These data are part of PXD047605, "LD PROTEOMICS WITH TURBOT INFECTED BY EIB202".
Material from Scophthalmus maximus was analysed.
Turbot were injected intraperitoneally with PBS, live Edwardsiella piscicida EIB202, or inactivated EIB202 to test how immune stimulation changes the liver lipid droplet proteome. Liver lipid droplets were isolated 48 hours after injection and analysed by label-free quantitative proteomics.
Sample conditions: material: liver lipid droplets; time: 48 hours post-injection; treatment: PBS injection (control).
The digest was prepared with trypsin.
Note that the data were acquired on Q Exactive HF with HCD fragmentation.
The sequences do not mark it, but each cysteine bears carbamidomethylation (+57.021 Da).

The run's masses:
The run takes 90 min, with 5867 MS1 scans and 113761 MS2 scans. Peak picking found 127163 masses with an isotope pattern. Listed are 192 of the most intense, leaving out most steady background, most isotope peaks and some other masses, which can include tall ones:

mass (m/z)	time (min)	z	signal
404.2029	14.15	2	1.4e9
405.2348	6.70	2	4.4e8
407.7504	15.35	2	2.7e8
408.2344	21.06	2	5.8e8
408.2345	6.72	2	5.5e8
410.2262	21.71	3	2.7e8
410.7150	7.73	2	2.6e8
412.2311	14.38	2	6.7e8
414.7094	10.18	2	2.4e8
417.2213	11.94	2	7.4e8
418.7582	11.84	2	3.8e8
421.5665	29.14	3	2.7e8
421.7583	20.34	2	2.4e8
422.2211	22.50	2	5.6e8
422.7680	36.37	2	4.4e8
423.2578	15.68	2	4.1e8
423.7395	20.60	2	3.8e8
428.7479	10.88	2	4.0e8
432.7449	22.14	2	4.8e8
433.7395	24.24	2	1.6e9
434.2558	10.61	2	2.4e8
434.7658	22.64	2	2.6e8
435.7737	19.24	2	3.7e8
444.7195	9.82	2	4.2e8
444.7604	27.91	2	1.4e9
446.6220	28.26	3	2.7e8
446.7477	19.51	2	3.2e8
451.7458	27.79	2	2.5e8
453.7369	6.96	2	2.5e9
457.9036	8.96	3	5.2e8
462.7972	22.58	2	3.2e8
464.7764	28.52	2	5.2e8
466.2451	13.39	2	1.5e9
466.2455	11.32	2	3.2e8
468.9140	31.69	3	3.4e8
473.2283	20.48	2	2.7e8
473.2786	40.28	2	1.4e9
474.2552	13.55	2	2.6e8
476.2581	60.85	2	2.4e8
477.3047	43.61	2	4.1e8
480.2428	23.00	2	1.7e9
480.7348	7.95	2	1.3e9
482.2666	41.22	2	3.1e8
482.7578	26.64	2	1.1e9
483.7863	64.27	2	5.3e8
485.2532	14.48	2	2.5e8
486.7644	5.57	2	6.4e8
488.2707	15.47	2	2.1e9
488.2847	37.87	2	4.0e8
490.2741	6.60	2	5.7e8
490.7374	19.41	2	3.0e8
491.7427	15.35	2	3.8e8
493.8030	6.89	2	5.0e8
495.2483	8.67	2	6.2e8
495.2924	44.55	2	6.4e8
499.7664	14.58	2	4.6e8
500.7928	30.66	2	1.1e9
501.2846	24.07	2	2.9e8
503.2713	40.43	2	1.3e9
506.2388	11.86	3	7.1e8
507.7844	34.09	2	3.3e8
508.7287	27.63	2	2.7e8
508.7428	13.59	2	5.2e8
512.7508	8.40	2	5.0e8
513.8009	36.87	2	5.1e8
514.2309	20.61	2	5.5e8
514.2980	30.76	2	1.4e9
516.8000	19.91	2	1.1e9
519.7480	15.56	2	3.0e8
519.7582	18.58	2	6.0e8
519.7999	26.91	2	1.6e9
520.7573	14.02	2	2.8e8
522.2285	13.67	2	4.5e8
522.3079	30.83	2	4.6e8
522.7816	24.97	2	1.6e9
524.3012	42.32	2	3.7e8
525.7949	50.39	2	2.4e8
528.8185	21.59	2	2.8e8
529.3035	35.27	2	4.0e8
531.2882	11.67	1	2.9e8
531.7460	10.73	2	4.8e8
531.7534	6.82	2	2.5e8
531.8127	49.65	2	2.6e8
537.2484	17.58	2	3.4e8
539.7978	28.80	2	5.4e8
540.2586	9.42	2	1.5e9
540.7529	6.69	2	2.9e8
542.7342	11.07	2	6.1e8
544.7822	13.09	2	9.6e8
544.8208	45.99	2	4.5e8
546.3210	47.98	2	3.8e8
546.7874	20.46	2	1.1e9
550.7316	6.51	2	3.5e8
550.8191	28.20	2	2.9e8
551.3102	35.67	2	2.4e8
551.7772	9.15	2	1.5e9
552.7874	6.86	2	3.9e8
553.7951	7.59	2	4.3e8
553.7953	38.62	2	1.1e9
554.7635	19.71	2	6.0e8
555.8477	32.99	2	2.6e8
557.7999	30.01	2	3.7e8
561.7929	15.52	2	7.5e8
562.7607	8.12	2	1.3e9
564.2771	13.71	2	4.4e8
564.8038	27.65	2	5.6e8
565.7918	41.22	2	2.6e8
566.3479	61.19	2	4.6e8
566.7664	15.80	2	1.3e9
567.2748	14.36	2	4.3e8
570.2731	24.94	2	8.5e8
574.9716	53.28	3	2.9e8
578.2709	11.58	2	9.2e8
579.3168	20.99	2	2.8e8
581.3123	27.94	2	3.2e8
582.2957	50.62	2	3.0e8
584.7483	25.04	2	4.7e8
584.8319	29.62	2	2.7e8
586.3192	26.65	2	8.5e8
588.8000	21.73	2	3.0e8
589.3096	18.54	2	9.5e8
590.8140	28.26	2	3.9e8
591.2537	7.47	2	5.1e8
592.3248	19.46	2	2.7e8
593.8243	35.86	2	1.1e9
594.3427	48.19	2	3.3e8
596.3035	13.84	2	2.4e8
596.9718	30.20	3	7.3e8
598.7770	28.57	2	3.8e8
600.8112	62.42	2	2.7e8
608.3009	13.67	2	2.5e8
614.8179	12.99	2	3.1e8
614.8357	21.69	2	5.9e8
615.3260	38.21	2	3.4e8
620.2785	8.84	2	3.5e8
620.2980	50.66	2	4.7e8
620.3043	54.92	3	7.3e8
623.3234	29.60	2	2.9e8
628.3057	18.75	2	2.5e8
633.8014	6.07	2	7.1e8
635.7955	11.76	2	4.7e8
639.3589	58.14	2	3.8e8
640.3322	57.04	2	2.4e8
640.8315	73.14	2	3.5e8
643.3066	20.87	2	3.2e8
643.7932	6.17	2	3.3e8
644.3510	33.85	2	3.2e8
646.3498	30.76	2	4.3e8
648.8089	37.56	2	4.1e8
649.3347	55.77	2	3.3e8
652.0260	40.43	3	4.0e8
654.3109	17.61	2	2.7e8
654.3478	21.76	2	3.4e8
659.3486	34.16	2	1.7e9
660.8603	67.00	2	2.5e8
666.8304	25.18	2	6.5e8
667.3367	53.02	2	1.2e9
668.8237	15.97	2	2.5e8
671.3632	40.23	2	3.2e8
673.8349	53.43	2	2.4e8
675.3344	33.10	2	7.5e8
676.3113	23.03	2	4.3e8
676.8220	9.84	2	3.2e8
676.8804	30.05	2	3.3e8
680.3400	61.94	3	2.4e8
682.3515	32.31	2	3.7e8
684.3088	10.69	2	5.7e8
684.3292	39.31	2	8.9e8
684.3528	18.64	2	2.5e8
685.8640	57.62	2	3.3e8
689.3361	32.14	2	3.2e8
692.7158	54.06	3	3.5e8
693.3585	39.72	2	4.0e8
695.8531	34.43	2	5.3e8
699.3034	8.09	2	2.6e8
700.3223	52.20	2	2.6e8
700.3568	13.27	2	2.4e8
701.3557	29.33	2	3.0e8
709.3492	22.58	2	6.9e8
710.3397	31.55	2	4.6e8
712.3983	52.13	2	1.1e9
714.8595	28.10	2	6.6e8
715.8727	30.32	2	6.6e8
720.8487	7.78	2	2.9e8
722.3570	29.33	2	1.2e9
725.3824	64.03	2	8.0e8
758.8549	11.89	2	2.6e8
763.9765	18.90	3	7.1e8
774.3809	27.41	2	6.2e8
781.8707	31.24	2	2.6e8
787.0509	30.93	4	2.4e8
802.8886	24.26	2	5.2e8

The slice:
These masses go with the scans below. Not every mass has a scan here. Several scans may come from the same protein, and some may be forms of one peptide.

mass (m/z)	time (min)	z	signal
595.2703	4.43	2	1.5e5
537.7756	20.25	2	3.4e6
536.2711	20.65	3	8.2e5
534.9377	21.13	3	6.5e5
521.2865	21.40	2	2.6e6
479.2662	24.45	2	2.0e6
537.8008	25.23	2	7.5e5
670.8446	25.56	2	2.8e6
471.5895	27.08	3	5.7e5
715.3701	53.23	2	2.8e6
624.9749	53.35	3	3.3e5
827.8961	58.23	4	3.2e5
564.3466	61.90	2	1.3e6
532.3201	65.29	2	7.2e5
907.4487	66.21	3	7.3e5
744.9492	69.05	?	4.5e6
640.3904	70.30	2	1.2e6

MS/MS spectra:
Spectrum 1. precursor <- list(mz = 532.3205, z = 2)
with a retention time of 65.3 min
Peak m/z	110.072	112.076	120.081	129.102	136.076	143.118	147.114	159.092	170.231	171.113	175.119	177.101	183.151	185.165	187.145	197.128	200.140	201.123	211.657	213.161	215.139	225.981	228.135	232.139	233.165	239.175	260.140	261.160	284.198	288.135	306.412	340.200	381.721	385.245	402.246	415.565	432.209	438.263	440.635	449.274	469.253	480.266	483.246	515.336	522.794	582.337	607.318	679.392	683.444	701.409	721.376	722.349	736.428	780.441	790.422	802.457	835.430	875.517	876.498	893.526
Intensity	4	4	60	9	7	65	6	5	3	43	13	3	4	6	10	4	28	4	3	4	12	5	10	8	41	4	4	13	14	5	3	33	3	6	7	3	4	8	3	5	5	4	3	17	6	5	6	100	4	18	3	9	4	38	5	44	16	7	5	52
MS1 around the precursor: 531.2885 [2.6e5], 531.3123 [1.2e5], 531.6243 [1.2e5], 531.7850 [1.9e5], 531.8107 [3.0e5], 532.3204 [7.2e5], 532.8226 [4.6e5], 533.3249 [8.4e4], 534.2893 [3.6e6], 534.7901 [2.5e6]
Shortlist:
* AVLTPLFFR [0.90]
Source protein: Transmembrane protein 161A (SMAX5B_022552, A0A2U9C534)
Ion assignments: 175.12 [y1], 469.25 [y3], 582.34 [y4], 679.39 [y5], 340.20 [y5(2+)], 780.44 [y6], 893.53 [y7], 171.11 [b2], 284.20 [b3], 385.25 [b4], 381.72 [y6-18(2+)], 875.52 [y7-18], 876.50 [y7-17], 438.26 [y7-18(2+)], 143.12 [a2], 185.17 [internal VL-28], 187.15 [internal LT-28], 197.13 [internal LT-18], 213.16 [internal VL], 215.14 [internal LT], 233.17 [internal LF-28], 261.16 [internal LF], 120.08 [Imm-F]

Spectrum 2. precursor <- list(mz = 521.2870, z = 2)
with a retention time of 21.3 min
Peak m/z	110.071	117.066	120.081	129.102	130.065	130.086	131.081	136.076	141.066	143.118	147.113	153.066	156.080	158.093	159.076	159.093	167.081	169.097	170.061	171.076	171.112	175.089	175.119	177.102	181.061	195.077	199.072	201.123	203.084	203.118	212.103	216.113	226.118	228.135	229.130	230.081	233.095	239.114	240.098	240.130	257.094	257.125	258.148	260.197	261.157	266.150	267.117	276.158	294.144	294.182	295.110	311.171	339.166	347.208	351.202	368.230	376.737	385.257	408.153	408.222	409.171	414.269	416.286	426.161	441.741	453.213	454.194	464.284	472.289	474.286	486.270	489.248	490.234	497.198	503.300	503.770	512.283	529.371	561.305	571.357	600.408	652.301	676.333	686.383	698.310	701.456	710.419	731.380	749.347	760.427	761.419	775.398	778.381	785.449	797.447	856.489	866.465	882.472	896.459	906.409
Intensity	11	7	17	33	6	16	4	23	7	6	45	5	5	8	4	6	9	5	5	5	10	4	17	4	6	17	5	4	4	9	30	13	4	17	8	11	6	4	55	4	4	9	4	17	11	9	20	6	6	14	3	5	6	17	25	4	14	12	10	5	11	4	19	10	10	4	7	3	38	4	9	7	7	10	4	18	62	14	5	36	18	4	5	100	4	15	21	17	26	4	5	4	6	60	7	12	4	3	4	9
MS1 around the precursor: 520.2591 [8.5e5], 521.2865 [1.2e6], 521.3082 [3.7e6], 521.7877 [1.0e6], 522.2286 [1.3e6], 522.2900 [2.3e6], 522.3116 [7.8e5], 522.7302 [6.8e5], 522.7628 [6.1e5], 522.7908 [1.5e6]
Shortlist: unknown

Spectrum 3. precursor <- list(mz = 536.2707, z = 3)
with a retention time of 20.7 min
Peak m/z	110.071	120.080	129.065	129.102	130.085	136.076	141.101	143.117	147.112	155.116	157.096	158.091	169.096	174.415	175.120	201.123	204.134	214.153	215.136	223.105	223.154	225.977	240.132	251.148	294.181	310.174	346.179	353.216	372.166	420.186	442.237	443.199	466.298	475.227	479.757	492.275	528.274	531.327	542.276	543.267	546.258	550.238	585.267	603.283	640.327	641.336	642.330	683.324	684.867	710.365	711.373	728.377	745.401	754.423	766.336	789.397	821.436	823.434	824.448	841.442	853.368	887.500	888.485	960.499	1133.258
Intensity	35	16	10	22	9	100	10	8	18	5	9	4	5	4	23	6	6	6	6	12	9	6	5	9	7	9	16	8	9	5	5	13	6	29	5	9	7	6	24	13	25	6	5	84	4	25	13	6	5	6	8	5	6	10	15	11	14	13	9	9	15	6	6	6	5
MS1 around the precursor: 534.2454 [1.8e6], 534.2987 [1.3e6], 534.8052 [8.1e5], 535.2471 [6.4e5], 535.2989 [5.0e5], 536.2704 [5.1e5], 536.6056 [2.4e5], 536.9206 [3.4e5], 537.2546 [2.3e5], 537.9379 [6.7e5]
Shortlist:
* AYHAVVLSYGAEGNR [0.99]
Source protein: NADPH:adrenodoxin oxidoreductase, mitochondrial (SMAX5B_020344, A0A2U9CL66)
Ion assignments: 175.12 [y1], 346.18 [y3], 475.23 [y4], 546.26 [y5], 603.28 [y6], 766.34 [y7], 853.37 [y8], 372.17 [b3], 443.20 [b4], 542.28 [b5], 641.34 [b6], 754.42 [b7], 841.44 [b8], 158.09 [y1-17], 585.27 [y6-18], 823.43 [b8-18], 129.07 [internal GA], 201.12 [internal LS], 110.07 [Imm-H], 136.08 [Imm-Y]

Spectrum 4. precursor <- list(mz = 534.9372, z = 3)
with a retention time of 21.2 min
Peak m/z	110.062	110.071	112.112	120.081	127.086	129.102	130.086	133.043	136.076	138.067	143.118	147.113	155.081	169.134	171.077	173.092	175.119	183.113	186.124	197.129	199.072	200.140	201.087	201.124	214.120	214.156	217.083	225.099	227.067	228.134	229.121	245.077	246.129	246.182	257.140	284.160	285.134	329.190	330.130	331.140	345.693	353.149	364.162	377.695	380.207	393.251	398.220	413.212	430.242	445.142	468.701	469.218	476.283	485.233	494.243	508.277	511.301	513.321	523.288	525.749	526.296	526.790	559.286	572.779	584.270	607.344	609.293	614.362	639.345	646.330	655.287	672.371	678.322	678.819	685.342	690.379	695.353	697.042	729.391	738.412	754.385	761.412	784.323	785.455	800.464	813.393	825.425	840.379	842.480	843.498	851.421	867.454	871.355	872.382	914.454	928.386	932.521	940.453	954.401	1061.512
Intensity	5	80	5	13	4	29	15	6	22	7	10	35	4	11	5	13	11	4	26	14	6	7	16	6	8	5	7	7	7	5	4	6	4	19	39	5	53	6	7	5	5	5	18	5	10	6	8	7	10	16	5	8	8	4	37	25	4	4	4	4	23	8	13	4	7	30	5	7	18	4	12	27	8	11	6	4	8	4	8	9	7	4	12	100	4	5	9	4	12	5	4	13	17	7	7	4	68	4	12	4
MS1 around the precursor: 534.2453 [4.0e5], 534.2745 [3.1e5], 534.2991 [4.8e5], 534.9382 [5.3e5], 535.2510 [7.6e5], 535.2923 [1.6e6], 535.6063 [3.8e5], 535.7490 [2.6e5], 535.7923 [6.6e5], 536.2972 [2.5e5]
Shortlist:
* NVINTFTQTANHSR [0.90]
Source protein: NADPH:adrenodoxin oxidoreductase, mitochondrial (SMAX5B_020344, A0A2U9CL66)
Ion assignments: 175.12 [y1], 685.34 [y6], 813.39 [y7], 914.45 [y8], 1061.51 [y9], 695.35 [y12(2+)], 214.12 [b2], 572.78 [y10-18(2+)], 186.12 [a2], 110.07 [Imm-H], 120.08 [Imm-F]
Looks chimeric with: EDAM(ox)VDFVK [z=2] - 147.11 [y1], 245.08 [b2], 246.18 [y2], 393.25 [y3], 508.28 [y4], 607.34 [y5], 754.39 [y6], 825.43 [y7], 940.45 [y8]

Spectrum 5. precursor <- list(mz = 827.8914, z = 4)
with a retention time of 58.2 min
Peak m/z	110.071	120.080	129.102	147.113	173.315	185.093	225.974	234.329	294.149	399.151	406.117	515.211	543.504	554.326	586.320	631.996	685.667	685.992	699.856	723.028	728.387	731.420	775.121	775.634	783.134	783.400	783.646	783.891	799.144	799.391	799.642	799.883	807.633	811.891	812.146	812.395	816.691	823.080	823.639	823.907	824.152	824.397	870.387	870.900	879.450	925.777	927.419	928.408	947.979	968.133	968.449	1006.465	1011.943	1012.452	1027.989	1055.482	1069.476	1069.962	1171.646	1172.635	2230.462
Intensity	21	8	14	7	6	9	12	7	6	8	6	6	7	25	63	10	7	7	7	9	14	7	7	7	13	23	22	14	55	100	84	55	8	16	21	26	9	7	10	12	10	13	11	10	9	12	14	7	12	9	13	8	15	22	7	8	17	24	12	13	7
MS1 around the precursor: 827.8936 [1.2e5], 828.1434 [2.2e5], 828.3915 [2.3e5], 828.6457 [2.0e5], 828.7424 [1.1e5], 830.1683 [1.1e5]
Shortlist: no peptide assigned

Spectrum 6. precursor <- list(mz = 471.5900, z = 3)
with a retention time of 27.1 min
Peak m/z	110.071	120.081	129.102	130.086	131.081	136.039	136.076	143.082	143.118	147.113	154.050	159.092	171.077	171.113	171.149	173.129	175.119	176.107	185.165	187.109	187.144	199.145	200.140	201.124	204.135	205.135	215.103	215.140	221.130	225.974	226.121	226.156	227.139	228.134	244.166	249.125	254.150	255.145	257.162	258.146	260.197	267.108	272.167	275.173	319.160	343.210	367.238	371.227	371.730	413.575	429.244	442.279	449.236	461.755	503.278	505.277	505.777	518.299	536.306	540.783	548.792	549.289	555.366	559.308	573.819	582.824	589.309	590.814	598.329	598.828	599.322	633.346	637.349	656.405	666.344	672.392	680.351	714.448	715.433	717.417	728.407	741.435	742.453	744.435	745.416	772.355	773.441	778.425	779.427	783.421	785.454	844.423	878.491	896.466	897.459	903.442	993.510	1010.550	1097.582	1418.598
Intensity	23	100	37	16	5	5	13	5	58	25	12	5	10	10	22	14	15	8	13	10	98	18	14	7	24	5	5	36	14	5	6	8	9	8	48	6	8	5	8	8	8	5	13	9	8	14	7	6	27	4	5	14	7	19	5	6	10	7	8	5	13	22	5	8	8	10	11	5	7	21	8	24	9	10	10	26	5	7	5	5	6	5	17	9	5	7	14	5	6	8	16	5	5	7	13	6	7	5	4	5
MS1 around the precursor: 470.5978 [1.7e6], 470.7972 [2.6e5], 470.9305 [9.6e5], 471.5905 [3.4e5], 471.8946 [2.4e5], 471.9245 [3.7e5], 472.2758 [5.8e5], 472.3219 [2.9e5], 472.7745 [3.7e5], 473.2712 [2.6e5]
Shortlist:
* FTELHETLVAPR [0.99]
Source protein: Myogenesis-regulating glycosidase (LOC118313452, A0A2U9BT23)
Ion assignments: 175.12 [y1], 272.17 [y2], 343.21 [y3], 442.28 [y4], 555.37 [y5], 656.41 [y6], 785.45 [y7], 461.76 [y8(2+)], 518.30 [y9(2+)], 582.82 [y10(2+)], 633.35 [y11(2+)], 249.13 [b2], 255.15 [y2-17], 573.82 [y10-18(2+)], 221.13 [a2], 110.07 [Imm-H], 120.08 [Imm-F]

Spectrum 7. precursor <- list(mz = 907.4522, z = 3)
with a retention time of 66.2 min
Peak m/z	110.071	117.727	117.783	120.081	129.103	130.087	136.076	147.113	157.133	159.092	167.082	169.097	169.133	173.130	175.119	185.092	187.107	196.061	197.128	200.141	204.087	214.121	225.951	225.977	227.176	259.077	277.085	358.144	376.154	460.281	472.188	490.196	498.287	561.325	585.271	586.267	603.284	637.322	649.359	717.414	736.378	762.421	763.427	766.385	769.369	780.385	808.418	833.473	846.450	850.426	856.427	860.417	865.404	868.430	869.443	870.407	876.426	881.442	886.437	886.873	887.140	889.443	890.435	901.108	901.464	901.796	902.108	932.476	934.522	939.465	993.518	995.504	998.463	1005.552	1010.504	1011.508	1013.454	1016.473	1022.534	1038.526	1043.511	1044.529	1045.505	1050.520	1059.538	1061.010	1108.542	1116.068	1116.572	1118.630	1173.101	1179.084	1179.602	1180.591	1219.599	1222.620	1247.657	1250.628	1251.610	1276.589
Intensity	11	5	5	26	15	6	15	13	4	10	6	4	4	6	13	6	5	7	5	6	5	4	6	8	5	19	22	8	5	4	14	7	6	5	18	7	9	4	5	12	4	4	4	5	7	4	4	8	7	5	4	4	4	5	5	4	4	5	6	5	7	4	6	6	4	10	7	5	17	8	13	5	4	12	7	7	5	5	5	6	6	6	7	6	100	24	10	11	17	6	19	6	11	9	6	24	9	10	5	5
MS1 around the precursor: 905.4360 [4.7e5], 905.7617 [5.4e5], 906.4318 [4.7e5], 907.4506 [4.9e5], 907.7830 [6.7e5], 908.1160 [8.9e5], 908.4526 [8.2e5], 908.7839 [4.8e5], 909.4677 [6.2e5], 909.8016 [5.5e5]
Shortlist:
* EM(ox)VNLPGTRPEMVAADFEGVTEALK [0.99]
Source protein: NADPH:adrenodoxin oxidoreductase, mitochondrial (SMAX5B_020344, A0A2U9CL66)
Ion assignments: 147.11 [y1], 460.28 [y4], 561.33 [y5], 717.41 [y7], 846.45 [y8], 993.52 [y9], 1108.54 [y10], 1179.60 [y11], 1250.63 [y12], 1059.54 [y20(2+)], 1116.07 [y21(2+)], 1173.10 [y22(2+)], 1222.62 [y23(2+)], 277.09 [b2], 376.15 [b3], 490.20 [b4], 603.28 [b5], 129.10 [y1-18], 130.09 [y1-17], 1050.52 [y20-18(2+)], 259.08 [b2-18], 358.14 [b3-18], 472.19 [b4-18], 585.27 [b5-18], 214.12 [internal VN], 120.08 [Imm-F], 1116.57 [y21(2+) isotope]

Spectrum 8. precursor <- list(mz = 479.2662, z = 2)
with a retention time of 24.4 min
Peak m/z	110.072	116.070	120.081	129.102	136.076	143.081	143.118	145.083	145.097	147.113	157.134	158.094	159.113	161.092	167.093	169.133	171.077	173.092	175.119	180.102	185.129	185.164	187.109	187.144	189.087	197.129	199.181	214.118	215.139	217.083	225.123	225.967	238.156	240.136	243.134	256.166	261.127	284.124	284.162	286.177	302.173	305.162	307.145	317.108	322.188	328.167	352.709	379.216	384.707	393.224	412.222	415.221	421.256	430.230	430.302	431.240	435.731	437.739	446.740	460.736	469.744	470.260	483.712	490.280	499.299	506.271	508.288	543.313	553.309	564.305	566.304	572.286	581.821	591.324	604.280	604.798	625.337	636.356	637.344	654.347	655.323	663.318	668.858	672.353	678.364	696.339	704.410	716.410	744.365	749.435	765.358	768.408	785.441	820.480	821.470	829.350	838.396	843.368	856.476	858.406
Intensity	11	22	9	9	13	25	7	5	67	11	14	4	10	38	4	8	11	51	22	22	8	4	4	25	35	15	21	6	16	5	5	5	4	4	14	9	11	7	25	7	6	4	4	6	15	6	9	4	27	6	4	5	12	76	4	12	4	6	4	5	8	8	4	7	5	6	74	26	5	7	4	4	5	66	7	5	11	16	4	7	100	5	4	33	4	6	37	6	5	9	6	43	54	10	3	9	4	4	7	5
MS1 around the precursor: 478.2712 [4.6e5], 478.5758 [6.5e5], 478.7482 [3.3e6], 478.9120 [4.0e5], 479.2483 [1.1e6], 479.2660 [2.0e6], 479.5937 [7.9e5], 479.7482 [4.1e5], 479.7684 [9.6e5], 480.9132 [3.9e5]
Shortlist:
* TALEIPGEK [0.99]
Source protein: NADPH:adrenodoxin oxidoreductase, mitochondrial (SMAX5B_020344, A0A2U9CL66)
Ion assignments: 147.11 [y1], 430.23 [y4], 543.31 [y5], 672.35 [y6], 785.44 [y7], 393.22 [y7(2+)], 856.48 [y8], 173.09 [b2], 286.18 [b3], 415.22 [b4], 129.10 [y1-18], 412.22 [y4-18], 654.35 [y6-18], 328.17 [y6-17(2+)], 768.41 [y7-17], 384.71 [y7-17(2+)], 145.10 [a2], 470.26 [parent-18(2+)], 284.12 [internal PGE]
Looks chimeric with: STIM(ox)SVFR [z=2] - 175.12 [y1], 189.09 [b2], 302.17 [b3], 322.19 [y2], 421.26 [y3], 508.29 [y4], 655.32 [y5]

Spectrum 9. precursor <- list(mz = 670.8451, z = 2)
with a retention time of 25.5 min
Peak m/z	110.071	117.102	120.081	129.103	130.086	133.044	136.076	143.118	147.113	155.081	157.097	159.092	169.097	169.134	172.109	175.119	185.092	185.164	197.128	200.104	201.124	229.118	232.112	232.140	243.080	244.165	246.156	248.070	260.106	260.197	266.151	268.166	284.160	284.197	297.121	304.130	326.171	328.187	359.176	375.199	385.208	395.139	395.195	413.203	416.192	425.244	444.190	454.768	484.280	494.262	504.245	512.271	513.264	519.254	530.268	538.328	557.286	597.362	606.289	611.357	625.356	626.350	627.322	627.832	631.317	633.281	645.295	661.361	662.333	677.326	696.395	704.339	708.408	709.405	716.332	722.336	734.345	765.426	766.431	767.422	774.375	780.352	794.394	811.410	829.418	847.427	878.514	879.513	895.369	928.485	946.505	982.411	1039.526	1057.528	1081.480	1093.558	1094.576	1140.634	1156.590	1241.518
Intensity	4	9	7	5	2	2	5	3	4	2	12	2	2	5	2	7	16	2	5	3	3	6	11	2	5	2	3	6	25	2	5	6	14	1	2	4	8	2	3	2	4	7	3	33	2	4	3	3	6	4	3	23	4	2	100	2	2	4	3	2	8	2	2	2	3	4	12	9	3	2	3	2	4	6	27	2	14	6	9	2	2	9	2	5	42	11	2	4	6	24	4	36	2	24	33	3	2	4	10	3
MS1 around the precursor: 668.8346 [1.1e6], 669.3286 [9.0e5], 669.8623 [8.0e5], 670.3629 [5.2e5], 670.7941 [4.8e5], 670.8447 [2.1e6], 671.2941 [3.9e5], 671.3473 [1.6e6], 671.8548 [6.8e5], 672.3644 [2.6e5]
Shortlist:
* SPVEVLADPGSNR [0.99]
Source protein: NADPH:adrenodoxin oxidoreductase, mitochondrial (SMAX5B_020344, A0A2U9CL66)
Ion assignments: 175.12 [y1], 530.27 [y5], 645.30 [y6], 716.33 [y7], 829.42 [y8], 928.49 [y9], 1057.53 [y10], 1156.59 [y11], 627.32 [y12(2+)], 185.09 [b2], 284.16 [b3], 413.20 [b4], 512.27 [b5], 625.36 [b6], 696.40 [b7], 416.19 [y4-17], 266.15 [b3-18], 395.20 [b4-18], 494.26 [b5-18], 157.10 [a2], 385.21 [a4], 484.28 [a5], 597.36 [a6], 662.33 [parent-17(2+)], 155.08 [internal PG], 169.13 [internal PV-28], 197.13 [internal PV], 201.12 [internal VE-28], 229.12 [internal VE], 284.20 [internal VLA], 326.17 [internal PVE], 328.19 [internal VEV], 538.33 [internal PVEVL]
Looks chimeric with: VCVSDFEEEAR [z=2] - 246.16 [y2], 260.11 [b2], 359.18 [b3], 375.20 [y3], 504.25 [y4], 633.28 [y5], 780.35 [y6], 982.41 [y8], 1081.48 [y9], 1241.52 [y10]

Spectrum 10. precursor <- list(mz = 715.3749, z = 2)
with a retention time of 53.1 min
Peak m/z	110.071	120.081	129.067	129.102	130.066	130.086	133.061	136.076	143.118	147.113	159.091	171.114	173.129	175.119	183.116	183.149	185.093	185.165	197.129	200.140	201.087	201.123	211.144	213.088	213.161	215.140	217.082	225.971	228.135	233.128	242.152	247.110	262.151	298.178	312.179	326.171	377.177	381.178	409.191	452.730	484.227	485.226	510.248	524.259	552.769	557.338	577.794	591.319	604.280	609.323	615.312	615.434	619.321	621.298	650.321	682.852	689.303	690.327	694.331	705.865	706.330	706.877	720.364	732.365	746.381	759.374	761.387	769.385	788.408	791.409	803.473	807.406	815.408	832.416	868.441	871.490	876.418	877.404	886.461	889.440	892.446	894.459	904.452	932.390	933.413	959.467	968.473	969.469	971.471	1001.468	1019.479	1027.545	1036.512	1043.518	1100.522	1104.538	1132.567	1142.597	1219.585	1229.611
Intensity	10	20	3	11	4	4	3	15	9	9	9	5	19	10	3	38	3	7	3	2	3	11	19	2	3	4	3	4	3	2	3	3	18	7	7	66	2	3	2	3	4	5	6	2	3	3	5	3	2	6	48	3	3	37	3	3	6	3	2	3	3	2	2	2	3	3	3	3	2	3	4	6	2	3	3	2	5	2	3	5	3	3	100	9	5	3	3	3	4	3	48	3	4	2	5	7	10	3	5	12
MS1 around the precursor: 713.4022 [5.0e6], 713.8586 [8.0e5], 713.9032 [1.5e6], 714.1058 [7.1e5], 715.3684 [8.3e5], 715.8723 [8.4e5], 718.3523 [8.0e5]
Shortlist:
* SLPIDPSVPFDSR [0.90]
Source protein: NADPH:adrenodoxin oxidoreductase, mitochondrial (SMAX5B_020344, A0A2U9CL66)
Ion assignments: 175.12 [y1], 262.15 [y2], 377.18 [y3], 621.30 [y5], 720.36 [y6], 807.41 [y7], 904.45 [y8], 452.73 [y8(2+)], 1019.48 [y9], 510.25 [y9(2+)], 1132.57 [y10], 1229.61 [y11], 615.31 [y11(2+)], 201.12 [b2], 298.18 [b3], 604.28 [y5-17], 1001.47 [y9-18], 183.12 [b2-18], 173.13 [a2], 183.15 [internal LP-28], 185.09 [internal PS], 197.13 [internal VP], 211.14 [internal LP], 213.09 [internal DP], 326.17 [internal PID], 609.32 [internal PIDPSV], 120.08 [Imm-F]

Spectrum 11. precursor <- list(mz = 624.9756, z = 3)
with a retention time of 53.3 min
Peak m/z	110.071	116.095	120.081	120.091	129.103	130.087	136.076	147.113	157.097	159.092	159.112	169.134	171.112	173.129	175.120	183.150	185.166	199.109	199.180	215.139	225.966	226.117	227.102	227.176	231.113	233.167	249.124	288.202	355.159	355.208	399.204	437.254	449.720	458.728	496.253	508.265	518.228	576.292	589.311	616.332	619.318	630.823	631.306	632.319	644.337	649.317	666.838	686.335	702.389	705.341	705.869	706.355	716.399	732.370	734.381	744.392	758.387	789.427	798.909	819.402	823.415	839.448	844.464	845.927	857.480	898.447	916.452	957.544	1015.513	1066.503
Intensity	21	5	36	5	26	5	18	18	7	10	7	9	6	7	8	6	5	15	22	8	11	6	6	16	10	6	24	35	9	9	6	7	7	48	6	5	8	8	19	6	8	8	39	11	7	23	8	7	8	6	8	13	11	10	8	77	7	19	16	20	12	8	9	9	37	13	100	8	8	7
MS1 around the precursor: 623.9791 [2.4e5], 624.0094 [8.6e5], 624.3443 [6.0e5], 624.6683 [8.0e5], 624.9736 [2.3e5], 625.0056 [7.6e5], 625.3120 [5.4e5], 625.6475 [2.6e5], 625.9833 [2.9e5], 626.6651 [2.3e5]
Shortlist:
* EFSVIHNQESLWDLR [0.85]
* something unlisted [0.15]
Source protein: Uncharacterized protein (F2P81_014909, A0A6A4SJB4)
Ion assignments: 175.12 [y1], 288.20 [y2], 589.31 [y4], 702.39 [y5], 789.43 [y6], 649.32 [y10(2+)], 705.87 [y11(2+)], 798.91 [y13(2+)], 576.29 [b5], 1066.50 [b9-18], 249.12 [a2], 437.25 [internal SVIH], 110.07 [Imm-H], 120.08 [Imm-F], 159.09 [Imm-W]
Looks chimeric with: LPAGEYIIVPSTFEAHK [z=3] - 147.11 [y1], 355.21 [y3], 631.31 [b6], 732.37 [y6], 744.39 [b7], 819.40 [y7], 857.48 [b8], 916.45 [y8], 1015.51 [y9]

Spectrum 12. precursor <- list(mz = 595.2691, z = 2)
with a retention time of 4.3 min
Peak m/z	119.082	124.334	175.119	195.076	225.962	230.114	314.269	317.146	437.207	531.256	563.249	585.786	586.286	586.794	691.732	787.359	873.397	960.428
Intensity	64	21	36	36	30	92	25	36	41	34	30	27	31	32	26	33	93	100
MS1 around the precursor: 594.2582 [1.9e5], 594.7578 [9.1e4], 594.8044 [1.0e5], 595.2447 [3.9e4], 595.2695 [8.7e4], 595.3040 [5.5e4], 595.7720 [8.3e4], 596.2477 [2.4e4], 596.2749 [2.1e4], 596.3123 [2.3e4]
Shortlist: unassigned

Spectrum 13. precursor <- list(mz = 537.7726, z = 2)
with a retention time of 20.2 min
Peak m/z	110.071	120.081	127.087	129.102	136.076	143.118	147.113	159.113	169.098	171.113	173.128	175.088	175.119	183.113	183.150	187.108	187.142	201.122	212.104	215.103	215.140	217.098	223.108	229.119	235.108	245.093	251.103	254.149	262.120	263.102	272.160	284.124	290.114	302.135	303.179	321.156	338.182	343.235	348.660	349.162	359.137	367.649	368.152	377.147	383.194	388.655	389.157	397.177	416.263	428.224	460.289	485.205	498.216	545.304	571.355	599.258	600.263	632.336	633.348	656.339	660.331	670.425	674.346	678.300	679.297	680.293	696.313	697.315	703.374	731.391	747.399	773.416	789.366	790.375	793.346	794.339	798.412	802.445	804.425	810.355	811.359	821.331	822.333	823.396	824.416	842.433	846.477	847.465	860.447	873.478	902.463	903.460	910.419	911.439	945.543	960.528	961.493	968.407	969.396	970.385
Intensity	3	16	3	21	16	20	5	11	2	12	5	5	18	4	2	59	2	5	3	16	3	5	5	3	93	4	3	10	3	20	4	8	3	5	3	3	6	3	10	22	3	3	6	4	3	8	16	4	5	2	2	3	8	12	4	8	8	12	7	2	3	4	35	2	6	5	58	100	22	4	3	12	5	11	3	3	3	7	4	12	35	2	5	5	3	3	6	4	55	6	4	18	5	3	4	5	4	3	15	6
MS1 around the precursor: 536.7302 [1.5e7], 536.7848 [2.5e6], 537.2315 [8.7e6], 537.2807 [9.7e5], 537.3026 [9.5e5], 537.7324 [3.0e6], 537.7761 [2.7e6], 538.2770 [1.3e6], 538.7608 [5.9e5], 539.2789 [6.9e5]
Shortlist:
* DVSVEELQR [0.99]
Source protein: NADPH:adrenodoxin oxidoreductase, mitochondrial (SMAX5B_020344, A0A2U9CL66)
Ion assignments: 175.12 [y1], 303.18 [y2], 416.26 [y3], 545.30 [y4], 674.35 [y5], 773.42 [y6], 860.45 [y7], 215.10 [b2], 302.14 [b3], 656.34 [y5-18], 842.43 [y7-18], 284.12 [b3-18], 383.19 [b4-18], 187.11 [a2]
Looks chimeric with: DFNPTCYR [z=2] - 263.10 [b2], 338.18 [y2], 377.15 [b3], 498.22 [y3], 599.26 [y4], 696.31 [y5], 810.36 [y6]

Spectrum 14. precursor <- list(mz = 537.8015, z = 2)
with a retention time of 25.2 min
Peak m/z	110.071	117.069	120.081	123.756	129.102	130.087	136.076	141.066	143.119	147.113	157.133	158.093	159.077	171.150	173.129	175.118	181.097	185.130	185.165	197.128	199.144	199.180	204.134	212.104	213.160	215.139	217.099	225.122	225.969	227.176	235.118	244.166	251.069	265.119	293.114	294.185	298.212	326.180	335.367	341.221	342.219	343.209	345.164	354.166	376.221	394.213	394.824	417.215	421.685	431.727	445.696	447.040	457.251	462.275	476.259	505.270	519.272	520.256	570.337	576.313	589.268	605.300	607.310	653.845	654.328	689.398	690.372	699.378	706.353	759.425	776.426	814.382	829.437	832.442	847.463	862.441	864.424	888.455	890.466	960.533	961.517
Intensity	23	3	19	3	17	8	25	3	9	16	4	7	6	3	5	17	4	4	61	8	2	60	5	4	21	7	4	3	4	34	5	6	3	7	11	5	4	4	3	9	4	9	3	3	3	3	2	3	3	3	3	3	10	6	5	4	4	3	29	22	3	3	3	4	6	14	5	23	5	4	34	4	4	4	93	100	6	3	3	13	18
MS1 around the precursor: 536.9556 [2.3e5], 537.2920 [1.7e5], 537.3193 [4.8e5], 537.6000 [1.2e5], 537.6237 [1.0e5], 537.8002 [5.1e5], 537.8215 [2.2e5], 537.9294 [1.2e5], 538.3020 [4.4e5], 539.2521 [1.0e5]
Shortlist:
* IVYELNPAR [0.99]
Source protein: Putative platelet endothelial cell adhesion molecule-like isoform 2 (SMAX5B_020733, A0A2U9CRY4)
Ion assignments: 175.12 [y1], 343.21 [y3], 457.25 [y4], 570.34 [y5], 699.38 [y6], 862.44 [y7], 431.73 [y7(2+)], 961.52 [y8], 213.16 [b2], 376.22 [b3], 505.27 [b4], 829.44 [b7], 158.09 [y1-17], 326.18 [y3-17], 185.17 [a2], 136.08 [Imm-Y]

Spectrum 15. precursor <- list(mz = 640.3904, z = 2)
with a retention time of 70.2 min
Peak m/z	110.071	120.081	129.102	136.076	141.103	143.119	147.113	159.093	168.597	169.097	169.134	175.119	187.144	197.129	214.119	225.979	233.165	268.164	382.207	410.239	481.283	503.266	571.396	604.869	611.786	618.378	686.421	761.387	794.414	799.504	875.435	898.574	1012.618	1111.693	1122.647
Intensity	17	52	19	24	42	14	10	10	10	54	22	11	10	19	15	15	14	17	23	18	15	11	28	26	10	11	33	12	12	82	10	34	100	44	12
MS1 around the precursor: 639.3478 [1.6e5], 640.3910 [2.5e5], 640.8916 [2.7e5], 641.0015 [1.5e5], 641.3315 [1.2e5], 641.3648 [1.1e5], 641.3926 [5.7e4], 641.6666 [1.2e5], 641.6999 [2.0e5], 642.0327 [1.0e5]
Shortlist:
* APVNVIDALVLR [0.99]
Source protein: Transmembrane protein 161A (SMAX5B_022552, A0A2U9C534)
Ion assignments: 175.12 [y1], 571.40 [y5], 686.42 [y6], 799.50 [y7], 898.57 [y8], 1012.62 [y9], 1111.69 [y10], 604.87 [y11(2+)], 169.10 [b2], 268.16 [b3], 382.21 [b4], 481.28 [b5], 141.10 [a2], 169.13 [internal PV-28], 197.13 [internal PV], 214.12 [internal VN], 410.24 [internal PVNV]

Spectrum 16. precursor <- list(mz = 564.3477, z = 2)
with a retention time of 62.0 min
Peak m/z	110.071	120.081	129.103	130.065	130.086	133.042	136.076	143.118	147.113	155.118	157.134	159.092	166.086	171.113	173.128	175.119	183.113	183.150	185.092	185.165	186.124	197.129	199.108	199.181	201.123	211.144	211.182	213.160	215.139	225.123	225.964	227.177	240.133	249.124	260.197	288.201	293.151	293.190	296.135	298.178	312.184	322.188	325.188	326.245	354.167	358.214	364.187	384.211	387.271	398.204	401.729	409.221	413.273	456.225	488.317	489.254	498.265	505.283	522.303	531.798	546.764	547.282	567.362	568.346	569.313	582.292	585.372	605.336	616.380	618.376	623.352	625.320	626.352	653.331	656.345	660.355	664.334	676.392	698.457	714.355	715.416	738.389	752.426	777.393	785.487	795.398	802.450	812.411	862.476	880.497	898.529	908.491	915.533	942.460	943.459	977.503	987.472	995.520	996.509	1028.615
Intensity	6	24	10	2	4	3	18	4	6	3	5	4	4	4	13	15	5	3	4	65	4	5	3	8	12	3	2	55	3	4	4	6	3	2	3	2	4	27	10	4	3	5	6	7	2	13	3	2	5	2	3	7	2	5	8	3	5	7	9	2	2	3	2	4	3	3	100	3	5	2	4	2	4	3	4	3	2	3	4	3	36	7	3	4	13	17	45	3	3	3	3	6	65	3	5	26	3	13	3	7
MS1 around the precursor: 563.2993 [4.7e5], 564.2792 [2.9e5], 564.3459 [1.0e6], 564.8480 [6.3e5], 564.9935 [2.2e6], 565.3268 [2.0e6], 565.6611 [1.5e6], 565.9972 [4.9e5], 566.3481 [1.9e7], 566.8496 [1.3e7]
Shortlist:
* VLLSPINMLK [0.99]
Source protein: NADPH:adrenodoxin oxidoreductase, mitochondrial (SMAX5B_020344, A0A2U9CL66)
Ion assignments: 147.11 [y1], 260.20 [y2], 505.28 [y4], 618.38 [y5], 715.42 [y6], 358.21 [y6(2+)], 802.45 [y7], 401.73 [y7(2+)], 915.53 [y8], 1028.62 [y9], 213.16 [b2], 326.25 [b3], 413.27 [b4], 129.10 [y1-18], 130.09 [y1-17], 185.17 [a2], 298.18 [internal LSP], 325.19 [internal PIN], 456.23 [internal PINM], 569.31 [internal PINML]

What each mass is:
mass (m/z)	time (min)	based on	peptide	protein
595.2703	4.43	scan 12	not assigned	-
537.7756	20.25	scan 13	DVSVEELQR	NADPH:adrenodoxin oxidoreductase, mitochondrial (A0A2U9CL66)
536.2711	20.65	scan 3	AYHAVVLSYGAEGNR	NADPH:adrenodoxin oxidoreductase, mitochondrial (A0A2U9CL66)
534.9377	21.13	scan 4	NVINTFTQTANHSR	NADPH:adrenodoxin oxidoreductase, mitochondrial (A0A2U9CL66)
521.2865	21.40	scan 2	not assigned	-
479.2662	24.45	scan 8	TALEIPGEK	NADPH:adrenodoxin oxidoreductase, mitochondrial (A0A2U9CL66)
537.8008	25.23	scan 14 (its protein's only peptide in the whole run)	IVYELNPAR	Putative platelet endothelial cell adhesion molecule-like isoform 2 (A0A2U9CRY4) (rests on one peptide)
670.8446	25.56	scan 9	SPVEVLADPGSNR	NADPH:adrenodoxin oxidoreductase, mitochondrial (A0A2U9CL66)
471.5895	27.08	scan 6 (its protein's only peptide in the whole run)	FTELHETLVAPR	Myogenesis-regulating glycosidase (A0A2U9BT23) (rests on one peptide)
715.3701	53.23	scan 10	SLPIDPSVPFDSR	NADPH:adrenodoxin oxidoreductase, mitochondrial (A0A2U9CL66)
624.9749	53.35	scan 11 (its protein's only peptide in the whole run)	EFSVIHNQESLWDLR	Uncharacterized protein (A0A6A4SJB4) (rests on one peptide)
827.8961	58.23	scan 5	not assigned	-
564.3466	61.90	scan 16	VLLSPINMLK	NADPH:adrenodoxin oxidoreductase, mitochondrial (A0A2U9CL66)
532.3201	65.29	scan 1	AVLTPLFFR	Transmembrane protein 161A (A0A2U9C534)
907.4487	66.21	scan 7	EM(ox)VNLPGTRPEMVAADFEGVTEALK	NADPH:adrenodoxin oxidoreductase, mitochondrial (A0A2U9CL66)
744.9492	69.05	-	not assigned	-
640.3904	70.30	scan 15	APVNVIDALVLR	Transmembrane protein 161A (A0A2U9C534)

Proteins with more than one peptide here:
- Scans 1 and 15: 2 peptides of Transmembrane protein 161A (SMAX5B_022552, A0A2U9C534). These scans cover residues 86-97 and 457-465 of its 496 residues.
- Scans 3, 4, 7, 8, 9, 10, 13 and 16: 8 peptides of NADPH:adrenodoxin oxidoreductase, mitochondrial (SMAX5B_020344, A0A2U9CL66). These scans cover residues 550-563, 575-598, 653-662, 702-726, 742-750, 769-781 and 823-835 of its 951 residues.